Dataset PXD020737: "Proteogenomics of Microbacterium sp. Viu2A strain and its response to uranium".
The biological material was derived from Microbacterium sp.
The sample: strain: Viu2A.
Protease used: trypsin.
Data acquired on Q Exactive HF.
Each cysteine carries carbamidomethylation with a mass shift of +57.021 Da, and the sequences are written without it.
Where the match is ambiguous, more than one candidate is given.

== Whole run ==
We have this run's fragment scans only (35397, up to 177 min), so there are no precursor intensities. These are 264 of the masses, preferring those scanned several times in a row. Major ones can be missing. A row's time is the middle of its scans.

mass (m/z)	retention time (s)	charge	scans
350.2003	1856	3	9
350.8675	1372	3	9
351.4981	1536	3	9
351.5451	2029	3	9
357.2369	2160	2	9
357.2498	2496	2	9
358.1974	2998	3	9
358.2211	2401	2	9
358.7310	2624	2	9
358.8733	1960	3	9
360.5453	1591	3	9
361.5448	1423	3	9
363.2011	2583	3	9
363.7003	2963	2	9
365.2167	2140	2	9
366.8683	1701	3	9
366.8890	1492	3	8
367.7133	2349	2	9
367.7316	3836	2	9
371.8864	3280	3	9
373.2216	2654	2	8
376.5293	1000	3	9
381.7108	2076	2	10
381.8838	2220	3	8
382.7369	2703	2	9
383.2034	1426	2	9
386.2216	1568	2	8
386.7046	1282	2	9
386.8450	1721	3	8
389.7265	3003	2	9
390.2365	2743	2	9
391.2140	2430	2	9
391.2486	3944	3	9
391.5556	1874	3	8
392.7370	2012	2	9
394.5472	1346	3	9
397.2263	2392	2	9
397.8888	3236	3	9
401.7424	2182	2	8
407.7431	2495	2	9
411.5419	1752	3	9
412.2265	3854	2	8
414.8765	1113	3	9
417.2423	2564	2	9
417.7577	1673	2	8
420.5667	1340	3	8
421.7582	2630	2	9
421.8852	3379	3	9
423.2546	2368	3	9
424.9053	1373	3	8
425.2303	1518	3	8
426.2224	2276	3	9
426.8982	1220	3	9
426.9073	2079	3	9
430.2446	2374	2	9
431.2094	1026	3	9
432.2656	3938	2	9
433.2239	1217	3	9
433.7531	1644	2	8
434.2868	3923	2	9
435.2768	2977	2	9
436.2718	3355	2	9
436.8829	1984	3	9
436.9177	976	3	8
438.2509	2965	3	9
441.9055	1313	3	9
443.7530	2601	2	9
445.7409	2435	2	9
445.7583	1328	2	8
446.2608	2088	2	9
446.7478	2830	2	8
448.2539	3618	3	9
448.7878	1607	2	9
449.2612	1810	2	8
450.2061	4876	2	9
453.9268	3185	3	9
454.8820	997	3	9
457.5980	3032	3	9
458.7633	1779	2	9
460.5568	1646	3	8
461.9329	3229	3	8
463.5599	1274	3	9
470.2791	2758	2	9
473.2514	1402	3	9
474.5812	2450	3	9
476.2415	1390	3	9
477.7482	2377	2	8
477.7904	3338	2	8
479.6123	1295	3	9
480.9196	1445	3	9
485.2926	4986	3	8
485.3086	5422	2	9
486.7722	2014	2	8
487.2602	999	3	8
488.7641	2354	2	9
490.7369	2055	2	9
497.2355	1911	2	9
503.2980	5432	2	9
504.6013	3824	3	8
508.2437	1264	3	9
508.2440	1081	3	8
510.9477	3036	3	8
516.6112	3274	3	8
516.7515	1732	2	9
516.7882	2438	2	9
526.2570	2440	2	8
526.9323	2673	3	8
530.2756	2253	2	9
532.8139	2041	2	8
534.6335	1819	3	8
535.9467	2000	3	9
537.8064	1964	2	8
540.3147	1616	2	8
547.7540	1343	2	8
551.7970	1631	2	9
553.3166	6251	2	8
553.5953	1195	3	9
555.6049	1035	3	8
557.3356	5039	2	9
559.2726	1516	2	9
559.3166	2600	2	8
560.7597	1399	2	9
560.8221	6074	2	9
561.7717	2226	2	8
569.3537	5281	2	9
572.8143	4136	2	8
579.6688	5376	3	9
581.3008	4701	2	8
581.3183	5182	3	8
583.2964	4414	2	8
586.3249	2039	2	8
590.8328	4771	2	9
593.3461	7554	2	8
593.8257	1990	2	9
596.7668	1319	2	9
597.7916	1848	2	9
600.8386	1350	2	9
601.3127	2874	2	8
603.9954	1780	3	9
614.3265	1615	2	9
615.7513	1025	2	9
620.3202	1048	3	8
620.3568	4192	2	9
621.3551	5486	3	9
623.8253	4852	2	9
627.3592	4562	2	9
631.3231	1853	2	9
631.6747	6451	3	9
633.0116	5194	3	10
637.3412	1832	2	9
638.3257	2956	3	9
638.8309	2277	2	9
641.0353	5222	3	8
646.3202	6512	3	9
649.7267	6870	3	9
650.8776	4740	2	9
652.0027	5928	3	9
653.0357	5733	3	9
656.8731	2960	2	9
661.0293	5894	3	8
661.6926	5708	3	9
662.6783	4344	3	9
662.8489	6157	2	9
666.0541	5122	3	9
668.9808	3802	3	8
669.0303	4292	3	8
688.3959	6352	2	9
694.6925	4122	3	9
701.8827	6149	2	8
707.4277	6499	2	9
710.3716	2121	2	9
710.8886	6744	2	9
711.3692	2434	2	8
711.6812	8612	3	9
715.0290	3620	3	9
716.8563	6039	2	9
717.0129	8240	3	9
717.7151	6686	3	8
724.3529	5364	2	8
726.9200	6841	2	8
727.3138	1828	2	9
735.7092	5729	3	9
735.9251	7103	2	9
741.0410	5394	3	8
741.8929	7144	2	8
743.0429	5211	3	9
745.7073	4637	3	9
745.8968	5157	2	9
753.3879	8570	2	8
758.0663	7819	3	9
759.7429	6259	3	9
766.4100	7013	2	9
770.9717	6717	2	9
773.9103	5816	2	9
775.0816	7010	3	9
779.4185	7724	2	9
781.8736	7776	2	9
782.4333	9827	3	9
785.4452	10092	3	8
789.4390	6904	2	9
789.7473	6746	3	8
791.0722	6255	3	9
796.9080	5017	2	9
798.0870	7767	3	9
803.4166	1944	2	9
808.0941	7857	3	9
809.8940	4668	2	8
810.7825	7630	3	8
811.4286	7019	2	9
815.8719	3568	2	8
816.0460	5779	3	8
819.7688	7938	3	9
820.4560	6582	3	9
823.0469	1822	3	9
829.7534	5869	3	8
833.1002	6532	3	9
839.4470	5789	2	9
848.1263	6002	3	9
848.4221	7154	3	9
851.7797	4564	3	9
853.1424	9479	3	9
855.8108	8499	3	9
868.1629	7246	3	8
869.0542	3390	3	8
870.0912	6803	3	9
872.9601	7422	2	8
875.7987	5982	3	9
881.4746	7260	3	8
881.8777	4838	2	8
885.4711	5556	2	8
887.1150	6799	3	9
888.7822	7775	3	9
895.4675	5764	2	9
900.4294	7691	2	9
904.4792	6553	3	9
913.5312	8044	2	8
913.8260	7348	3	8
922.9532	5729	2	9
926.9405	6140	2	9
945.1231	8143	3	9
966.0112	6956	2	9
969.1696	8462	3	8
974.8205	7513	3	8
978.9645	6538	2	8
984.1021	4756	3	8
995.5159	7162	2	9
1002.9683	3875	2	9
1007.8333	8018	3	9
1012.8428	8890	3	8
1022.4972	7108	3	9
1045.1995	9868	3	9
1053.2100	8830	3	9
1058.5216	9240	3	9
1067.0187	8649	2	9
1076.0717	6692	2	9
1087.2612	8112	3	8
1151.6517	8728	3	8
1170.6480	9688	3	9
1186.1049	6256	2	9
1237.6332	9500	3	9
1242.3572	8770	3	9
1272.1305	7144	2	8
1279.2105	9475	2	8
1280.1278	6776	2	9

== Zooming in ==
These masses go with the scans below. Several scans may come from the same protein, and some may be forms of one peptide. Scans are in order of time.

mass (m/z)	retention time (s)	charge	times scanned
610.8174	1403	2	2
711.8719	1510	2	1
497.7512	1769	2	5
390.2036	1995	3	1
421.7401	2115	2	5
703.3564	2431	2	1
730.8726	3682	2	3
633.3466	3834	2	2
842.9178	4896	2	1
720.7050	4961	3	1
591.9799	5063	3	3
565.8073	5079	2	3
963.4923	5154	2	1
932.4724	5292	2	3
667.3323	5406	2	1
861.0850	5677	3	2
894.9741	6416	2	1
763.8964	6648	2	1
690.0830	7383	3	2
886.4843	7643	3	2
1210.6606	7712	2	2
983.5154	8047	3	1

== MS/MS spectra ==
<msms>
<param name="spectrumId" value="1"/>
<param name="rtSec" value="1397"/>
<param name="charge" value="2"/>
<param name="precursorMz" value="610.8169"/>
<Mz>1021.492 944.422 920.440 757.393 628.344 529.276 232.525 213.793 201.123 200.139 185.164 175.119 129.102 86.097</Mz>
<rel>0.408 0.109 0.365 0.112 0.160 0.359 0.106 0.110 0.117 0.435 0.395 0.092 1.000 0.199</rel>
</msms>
Best candidate: AKTYEVPEAGR (99%)
Ions assigned:
175.119  y1
200.139  b2
529.276  y5
628.344  y6
757.393  y7
920.440  y8
1021.492  y9

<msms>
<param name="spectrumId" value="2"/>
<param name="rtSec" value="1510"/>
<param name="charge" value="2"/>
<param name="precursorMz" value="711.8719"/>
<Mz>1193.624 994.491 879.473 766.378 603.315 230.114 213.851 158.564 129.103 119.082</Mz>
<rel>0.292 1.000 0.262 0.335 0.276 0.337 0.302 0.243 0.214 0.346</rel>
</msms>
Best candidate: TQAKDLYAQTQR (90%)
Ions assigned:
230.114  b2
603.315  y5
766.378  y6
879.473  y7
994.491  y8
1193.624  y10

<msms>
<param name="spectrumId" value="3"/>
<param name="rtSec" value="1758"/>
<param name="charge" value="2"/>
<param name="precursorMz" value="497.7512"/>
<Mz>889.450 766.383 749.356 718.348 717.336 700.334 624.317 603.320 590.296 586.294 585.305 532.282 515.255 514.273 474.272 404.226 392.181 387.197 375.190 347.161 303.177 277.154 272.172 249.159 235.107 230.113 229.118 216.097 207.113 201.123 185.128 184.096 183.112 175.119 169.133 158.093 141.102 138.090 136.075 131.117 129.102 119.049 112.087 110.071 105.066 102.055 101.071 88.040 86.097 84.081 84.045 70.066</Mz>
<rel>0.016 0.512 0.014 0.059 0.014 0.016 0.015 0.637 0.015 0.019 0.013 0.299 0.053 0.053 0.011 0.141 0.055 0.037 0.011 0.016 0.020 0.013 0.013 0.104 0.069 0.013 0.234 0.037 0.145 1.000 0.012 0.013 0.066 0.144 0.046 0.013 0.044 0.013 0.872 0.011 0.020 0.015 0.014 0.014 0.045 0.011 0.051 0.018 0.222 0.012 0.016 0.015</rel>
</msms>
Best candidate: DLYAQTQR (99%)
Ions assigned:
84.045  imm Q-NH3
86.097  imm L/I
88.040  a1
101.071  imm Q
112.087  imm R-NH3
136.075  imm Y
158.093  y1-NH3
175.119  y1
201.123  a2
207.113  int YA-CO
229.118  b2
230.113  int QT
235.107  int YA
249.159  int LY-CO
277.154  int LY
303.177  y2
387.197  y3-NH3
392.181  b3
404.226  y3
514.273  y4-H2O
515.255  y4-NH3
532.282  y4
585.305  y5-H2O
586.294  y5-NH3
603.320  y5
749.356  y6-NH3
766.383  y6

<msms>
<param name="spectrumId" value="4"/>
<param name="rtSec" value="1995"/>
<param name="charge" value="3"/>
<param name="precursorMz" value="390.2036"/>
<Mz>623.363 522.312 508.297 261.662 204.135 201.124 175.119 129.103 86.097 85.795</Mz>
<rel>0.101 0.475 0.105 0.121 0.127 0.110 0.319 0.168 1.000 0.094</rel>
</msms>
Best candidate: EDLSTTPHLR (45%); or EDLSTTPHIR (45%)
The sequence fits with Ile and with Leu.
Ions assigned (first sequence):
86.097  imm L/I
175.119  y1
201.124  int LS
261.662  y4(2+)
522.312  y4
623.363  y5

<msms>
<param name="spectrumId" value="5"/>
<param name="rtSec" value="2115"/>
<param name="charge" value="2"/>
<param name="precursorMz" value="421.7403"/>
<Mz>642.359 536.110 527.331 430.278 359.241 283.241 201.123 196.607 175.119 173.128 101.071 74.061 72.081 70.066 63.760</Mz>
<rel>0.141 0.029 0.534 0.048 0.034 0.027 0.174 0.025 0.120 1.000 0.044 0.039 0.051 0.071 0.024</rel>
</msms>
Best candidate: TVDPAALR (99%)
Ions assigned:
70.066  imm P
72.081  imm V
74.061  a1
173.128  a2
175.119  y1
201.123  b2
359.241  y3
430.278  y4
527.331  y5
642.359  y6

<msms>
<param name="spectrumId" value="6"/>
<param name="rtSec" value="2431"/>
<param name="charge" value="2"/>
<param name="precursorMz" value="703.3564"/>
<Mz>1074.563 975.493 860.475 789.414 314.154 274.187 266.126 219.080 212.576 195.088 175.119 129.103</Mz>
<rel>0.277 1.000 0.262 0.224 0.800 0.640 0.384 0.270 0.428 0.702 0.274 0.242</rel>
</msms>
Best candidate: MSLVDASKNEGVR (99%)
Ions assigned:
175.119  y1
219.080  b2
274.187  y2
314.154  b3-H2O
789.414  y7
860.475  y8
975.493  y9
1074.563  y10

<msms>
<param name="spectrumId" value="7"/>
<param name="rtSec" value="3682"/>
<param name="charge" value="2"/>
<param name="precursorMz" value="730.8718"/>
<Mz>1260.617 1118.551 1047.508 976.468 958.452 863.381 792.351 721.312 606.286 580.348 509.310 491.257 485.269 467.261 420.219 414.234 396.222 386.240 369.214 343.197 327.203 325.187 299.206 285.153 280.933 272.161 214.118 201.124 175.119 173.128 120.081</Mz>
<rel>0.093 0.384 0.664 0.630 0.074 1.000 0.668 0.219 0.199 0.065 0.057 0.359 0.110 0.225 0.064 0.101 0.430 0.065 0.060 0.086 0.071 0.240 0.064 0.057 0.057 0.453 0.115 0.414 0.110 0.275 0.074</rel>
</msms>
Best candidate: SLAAAALAADDASSAR (99%)
Ions assigned:
173.128  a2
175.119  y1
201.124  b2
214.118  int AAA
272.161  b3
285.153  int AAAA
325.187  b4-H2O
327.203  int LAAA
343.197  b4
386.240  a5
396.222  b5-H2O
414.234  b5
420.219  y4
467.261  b6-H2O
485.269  b6
491.257  y5
580.348  b7-H2O
606.286  y6
721.312  y7
792.351  y8
863.381  y9
958.452  y10-H2O
976.468  y10
1047.508  y11
1118.551  y12
1260.617  y14

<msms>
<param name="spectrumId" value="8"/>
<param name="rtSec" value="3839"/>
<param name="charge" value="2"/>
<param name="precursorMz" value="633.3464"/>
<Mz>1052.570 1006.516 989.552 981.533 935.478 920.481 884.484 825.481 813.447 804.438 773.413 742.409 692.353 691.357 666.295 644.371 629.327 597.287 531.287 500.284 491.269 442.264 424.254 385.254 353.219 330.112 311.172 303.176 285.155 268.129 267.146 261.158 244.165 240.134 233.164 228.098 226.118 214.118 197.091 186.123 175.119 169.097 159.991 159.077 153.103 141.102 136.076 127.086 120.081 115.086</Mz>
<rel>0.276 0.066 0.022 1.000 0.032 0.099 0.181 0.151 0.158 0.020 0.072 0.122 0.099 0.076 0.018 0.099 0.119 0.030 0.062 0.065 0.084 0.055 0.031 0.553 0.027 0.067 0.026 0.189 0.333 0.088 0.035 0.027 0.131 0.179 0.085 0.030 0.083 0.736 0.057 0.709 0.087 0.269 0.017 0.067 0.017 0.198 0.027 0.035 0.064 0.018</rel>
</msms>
Best candidate: NVAPAALEDPIR (99%)
Ions assigned:
141.102  int AP-CO
169.097  int AP
175.119  y1
186.123  a2
197.091  b2-NH3
214.118  b2
240.134  int APA
267.146  b3-H2O
268.129  b3-NH3
285.155  b3
311.172  int APAA
353.219  int PAAL
385.254  y3
491.269  y9(2+)
500.284  y4
597.287  int PAALED
629.327  y5
742.409  y6
813.447  y7
884.484  y8
981.533  y9
1052.570  y10
Further peaks fit a co-eluting peptide: TGSTFEIIDQR (2+, m/z 633.82): b2 159.077, y2 303.176, y4 531.287, y5 644.371, y6 773.413, y7 920.481

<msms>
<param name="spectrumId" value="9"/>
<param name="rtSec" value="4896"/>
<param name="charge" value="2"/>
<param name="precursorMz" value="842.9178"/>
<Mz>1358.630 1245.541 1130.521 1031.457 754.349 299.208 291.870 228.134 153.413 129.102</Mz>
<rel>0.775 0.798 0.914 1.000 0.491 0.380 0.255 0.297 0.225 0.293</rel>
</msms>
Best candidate: GIGVLDVNYGGSTGYGR (90%)
Ions assigned:
228.134  b3
754.349  y8
1031.457  y10
1130.521  y11
1245.541  y12
1358.630  y13

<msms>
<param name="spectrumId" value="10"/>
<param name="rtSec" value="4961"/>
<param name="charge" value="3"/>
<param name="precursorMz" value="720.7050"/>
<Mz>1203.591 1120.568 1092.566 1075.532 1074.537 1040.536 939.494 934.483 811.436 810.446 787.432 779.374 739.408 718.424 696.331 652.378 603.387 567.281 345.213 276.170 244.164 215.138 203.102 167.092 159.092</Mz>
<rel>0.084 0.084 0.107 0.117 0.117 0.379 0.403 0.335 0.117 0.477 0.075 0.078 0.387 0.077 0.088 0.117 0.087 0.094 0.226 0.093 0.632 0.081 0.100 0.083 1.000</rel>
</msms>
Best candidate: KFTILDSEWTEASGHLTPK (99%)
Ions assigned:
159.092  imm W
215.138  int TI
244.164  y2
276.170  b2
345.213  y3
603.387  b5
652.378  y6
739.408  y7
787.432  b7-H2O
810.446  y8
934.483  b8
939.494  y9
1040.536  y10
1092.566  a9
1120.568  b9
1203.591  b10-H2O

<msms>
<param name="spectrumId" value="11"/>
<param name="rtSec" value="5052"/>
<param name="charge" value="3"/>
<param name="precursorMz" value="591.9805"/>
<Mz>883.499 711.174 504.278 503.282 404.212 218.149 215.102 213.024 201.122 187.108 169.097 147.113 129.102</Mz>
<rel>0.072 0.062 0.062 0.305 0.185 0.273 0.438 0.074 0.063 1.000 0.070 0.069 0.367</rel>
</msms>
Best candidate: DVLGTAKDEAATVVGEAK (90%)
Ions assigned:
129.102  y1-H2O
147.113  y1
187.108  a2
201.122  y2-NH3
215.102  b2
218.149  y2
404.212  y4
503.282  y5

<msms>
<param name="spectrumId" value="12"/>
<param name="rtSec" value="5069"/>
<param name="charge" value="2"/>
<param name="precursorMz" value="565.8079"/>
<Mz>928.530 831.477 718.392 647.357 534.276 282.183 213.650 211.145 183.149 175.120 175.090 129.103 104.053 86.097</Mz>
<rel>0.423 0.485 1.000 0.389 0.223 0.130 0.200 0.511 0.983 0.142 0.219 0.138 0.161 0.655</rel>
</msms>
Best candidate: MAPLALEMVR (99%)
Ions assigned:
86.097  imm L/I
104.053  imm M
175.090  a2
175.120  y1
183.149  int PL-CO
211.145  int PL
282.183  int APL
534.276  y4
647.357  y5
718.392  y6
831.477  y7
928.530  y8

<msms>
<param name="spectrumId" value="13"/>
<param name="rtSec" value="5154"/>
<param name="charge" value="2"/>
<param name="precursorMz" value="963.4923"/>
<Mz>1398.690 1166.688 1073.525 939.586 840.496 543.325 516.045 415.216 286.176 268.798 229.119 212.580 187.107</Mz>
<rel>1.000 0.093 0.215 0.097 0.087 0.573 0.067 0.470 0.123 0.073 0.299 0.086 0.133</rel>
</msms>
Best candidate: SVVEIPLDGSAAEDPSAIR (90%)
Ions assigned:
187.107  b2
229.119  int VE
286.176  b3
415.216  b4
543.325  y5
1073.525  y11
1398.690  y14

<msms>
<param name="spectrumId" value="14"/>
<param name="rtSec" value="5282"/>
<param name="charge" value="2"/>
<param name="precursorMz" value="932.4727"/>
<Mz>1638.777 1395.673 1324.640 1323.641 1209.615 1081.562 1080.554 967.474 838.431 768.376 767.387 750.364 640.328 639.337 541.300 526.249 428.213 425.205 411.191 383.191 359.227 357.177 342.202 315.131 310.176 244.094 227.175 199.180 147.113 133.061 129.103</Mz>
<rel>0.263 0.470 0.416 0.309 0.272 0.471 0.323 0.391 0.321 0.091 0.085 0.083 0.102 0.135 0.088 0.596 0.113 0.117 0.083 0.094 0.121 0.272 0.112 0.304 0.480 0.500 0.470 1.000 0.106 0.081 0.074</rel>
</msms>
Best candidate: IIDQANELEAQITDYK (99%)
Ions assigned:
129.103  y1-H2O
147.113  y1
199.180  a2
227.175  b2
244.094  int DQ
310.176  y2
315.131  int DQA
342.202  b3
357.177  int IDQ
425.205  y3
428.213  int IDQA
526.249  y4
541.300  b5
639.337  y5
750.364  y6-NH3
767.387  y6
838.431  y7
967.474  y8
1080.554  y9
1323.641  y11
1324.640  y11+i

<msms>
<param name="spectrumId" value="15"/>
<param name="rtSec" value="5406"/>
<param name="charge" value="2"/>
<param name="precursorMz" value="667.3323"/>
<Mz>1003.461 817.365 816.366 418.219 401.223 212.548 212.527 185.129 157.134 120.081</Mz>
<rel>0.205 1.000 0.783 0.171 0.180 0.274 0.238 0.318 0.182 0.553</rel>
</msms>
Best candidate: ALFSVPEGDGWR (90%)
Ions assigned:
120.081  imm F
157.134  a2
185.129  b2
401.223  b4-H2O
418.219  y3
816.366  y7

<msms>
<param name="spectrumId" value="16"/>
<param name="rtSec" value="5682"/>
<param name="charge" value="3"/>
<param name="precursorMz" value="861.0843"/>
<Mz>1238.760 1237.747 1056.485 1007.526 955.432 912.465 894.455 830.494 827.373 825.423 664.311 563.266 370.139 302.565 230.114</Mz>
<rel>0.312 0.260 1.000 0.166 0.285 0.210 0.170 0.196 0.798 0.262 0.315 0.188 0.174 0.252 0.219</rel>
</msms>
Best candidate: VLAHADFASIGTNDLTQYTMAADR (90%)
Ions assigned:
230.114  int TQ
563.266  y5
664.311  y6
825.423  b8
827.373  y7
894.455  b9-H2O
912.465  b9
955.432  y8
1007.526  b10-H2O
1056.485  y9

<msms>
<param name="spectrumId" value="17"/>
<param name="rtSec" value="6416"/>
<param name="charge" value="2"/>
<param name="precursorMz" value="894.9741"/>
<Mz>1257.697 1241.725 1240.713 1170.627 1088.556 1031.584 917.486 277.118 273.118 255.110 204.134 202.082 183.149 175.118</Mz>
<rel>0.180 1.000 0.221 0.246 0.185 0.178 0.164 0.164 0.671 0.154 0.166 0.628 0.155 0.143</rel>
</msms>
Best candidate: NSAFEPILGDESVILGK (90%)
Ions assigned:
202.082  b2
204.134  y2
255.110  b3-H2O
273.118  b3
277.118  int FE
917.486  y9
1240.713  y12

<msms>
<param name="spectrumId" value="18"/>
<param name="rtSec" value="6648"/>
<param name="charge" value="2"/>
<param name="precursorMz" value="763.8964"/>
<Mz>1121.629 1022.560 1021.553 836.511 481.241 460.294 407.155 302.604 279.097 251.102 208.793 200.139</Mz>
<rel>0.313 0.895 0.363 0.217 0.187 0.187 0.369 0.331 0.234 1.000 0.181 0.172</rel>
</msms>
Best candidate: DYQVADYLVLATR (90%)
Ions assigned:
251.102  a2
279.097  b2
407.155  b3
460.294  y4
1021.553  y9

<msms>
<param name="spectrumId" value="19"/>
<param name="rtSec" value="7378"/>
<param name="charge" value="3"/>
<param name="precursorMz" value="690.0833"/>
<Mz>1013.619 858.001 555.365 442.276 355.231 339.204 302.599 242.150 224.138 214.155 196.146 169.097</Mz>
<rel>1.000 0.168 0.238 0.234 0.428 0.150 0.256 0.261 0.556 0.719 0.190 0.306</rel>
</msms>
Best candidate: QLLPALGSFKPTFLLAVPR (90%)
Ions assigned:
169.097  int PA
214.155  a2
224.138  b2-H2O
242.150  b2
339.204  int PALG
355.231  b3
442.276  y4
555.365  y5
1013.619  y9

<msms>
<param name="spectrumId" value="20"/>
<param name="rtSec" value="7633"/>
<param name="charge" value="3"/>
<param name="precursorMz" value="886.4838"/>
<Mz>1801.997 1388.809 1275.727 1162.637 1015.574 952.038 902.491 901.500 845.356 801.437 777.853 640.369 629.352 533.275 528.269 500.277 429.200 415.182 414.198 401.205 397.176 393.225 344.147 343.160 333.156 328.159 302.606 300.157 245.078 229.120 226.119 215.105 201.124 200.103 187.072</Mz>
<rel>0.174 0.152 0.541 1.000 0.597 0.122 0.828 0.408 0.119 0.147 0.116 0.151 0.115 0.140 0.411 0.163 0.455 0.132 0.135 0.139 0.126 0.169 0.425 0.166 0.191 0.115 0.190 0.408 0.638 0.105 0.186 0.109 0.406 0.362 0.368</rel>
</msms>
Best candidate: ALDEVVQTPGASTLLFITTAHVFAR (98%)
Ions assigned:
201.124  int LD-CO
226.119  int PGA
229.120  int LD
245.078  int DE
300.157  b3
344.147  int DEV
393.225  y3
401.205  a4
414.198  int PGAST
429.200  b4
500.277  a5
528.269  b5
629.352  y5
801.437  y7
901.500  y17(2+)
902.491  y8
952.038  y18(2+)
1015.574  y9
1162.637  y10
1275.727  y11
1388.809  y12
1801.997  y17

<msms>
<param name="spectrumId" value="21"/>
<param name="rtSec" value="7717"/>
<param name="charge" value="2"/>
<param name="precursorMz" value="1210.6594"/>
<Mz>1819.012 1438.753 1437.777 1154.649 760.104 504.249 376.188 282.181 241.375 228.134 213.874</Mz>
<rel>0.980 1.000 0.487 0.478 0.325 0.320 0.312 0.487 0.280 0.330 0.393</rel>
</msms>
Best candidate: VQFEVPAIVPADPDANVADLLVK (60%)
Ions assigned:
228.134  b2
282.181  int PAI
376.188  int FEV
504.249  b4
1154.649  y11
1437.777  y14

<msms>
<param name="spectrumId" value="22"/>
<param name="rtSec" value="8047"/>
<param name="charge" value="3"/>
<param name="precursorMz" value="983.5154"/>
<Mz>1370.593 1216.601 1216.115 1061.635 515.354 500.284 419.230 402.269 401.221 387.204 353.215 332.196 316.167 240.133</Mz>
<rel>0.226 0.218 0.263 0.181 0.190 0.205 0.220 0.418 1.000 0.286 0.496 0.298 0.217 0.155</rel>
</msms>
Best candidate: ALFSVPEGDGWRDISAADFQTAVIALAK (60%)
Ions assigned:
332.196  b3
401.221  b4-H2O
402.269  y4
419.230  b4
500.284  b5-H2O
515.354  y5
1061.635  y10
1216.115  y23(2+)

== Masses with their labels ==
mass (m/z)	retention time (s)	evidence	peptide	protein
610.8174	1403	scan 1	AKTYEVPEAGR	gyrA
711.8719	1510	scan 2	TQAKDLYAQTQR	Uncharacterized protein (A0A4Y4BC04)
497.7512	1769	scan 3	DLYAQTQR	Uncharacterized protein (A0A4Y4BC04)
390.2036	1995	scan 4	EDLSTTPHLR (I or L uncertain)	S9 family peptidase (A0AAD3X423)
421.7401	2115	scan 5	TVDPAALR	Fumarylacetoacetate hydrolase family protein (A0AAJ5VD74)
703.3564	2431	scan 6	MSLVDASKNEGVR	Acyl-CoA synthetase (A0A4Y4B3M0)
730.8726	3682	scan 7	SLAAAALAADDASSAR	Phosphoenolpyruvate-protein phosphotransferase (A0A4Y4B7D5)
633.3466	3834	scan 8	NVAPAALEDPIR	Acyl-CoA synthetase (A0A4Y4B3M0)
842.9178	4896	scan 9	GIGVLDVNYGGSTGYGR	S9 family peptidase (A0AAD3X423)
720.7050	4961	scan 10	KFTILDSEWTEASGHLTPK	Acyl-CoA synthetase (A0A4Y4B3M0)
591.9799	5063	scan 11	DVLGTAKDEAATVVGEAK	Uncharacterized protein (A0A4Y4BC04)
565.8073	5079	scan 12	MAPLALEMVR	gyrA
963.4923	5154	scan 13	SVVEIPLDGSAAEDPSAIR	S9 family peptidase (A0AAD3X423)
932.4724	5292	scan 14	IIDQANELEAQITDYK	gyrA
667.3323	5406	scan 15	ALFSVPEGDGWR	Acyl-CoA synthetase (A0A4Y4B3M0)
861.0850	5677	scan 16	VLAHADFASIGTNDLTQYTMAADR	Phosphoenolpyruvate-protein phosphotransferase (A0A4Y4B7D5)
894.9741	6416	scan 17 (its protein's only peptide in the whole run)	NSAFEPILGDESVILGK	lexA (rests on one peptide)
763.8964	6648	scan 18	DYQVADYLVLATR	gyrA
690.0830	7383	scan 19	QLLPALGSFKPTFLLAVPR	Acyl-CoA synthetase (A0A4Y4B3M0)
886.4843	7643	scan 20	ALDEVVQTPGASTLLFITTAHVFAR	Acyl-CoA synthetase (A0A4Y4B3M0)
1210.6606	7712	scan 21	VQFEVPAIVPADPDANVADLLVK (uncertain)	Acyl-CoA synthetase (A0A4Y4B3M0), if the peptide is right
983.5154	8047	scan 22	ALFSVPEGDGWRDISAADFQTAVIALAK (uncertain)	Acyl-CoA synthetase (A0A4Y4B3M0), if the peptide is right

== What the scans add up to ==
- Scans 1, 12, 14 and 18: 4 peptides of DNA gyrase subunit A (gyrA, A0ACD4B600, Microbacterium maritypicum). These scans cover residues 135-144, 451-466, 580-590 and 617-629 of its 851 residues.
- Scans 2, 3 and 11: 3 peptides of Uncharacterized protein (MLI01_31970, A0A4Y4BC04, Microbacterium maritypicum). These scans cover residues 44-73 of its 231 residues.
- Scans 4, 9 and 13: 3 peptides of S9 family peptidase (F6W70_15520, A0AAD3X423, Microbacterium maritypicum). These scans cover residues 129-157 and 426-442 of its 626 residues.
- Scans 6, 8, 10, 15, 19 and 20: 6 peptides of Acyl-CoA synthetase (F6W70_10425, A0A4Y4B3M0, Microbacterium maritypicum). These scans cover residues 33-44, 213-237, 258-276, 472-483, 525-537 and 559-577 of its 610 residues. Scans 21 and 22 may belong here too.
- Scans 7 and 16: 2 peptides of Phosphoenolpyruvate-protein phosphotransferase (MLI01_12050, A0A4Y4B7D5, Microbacterium maritypicum). These scans cover residues 422-445 and 527-542 of its 561 residues.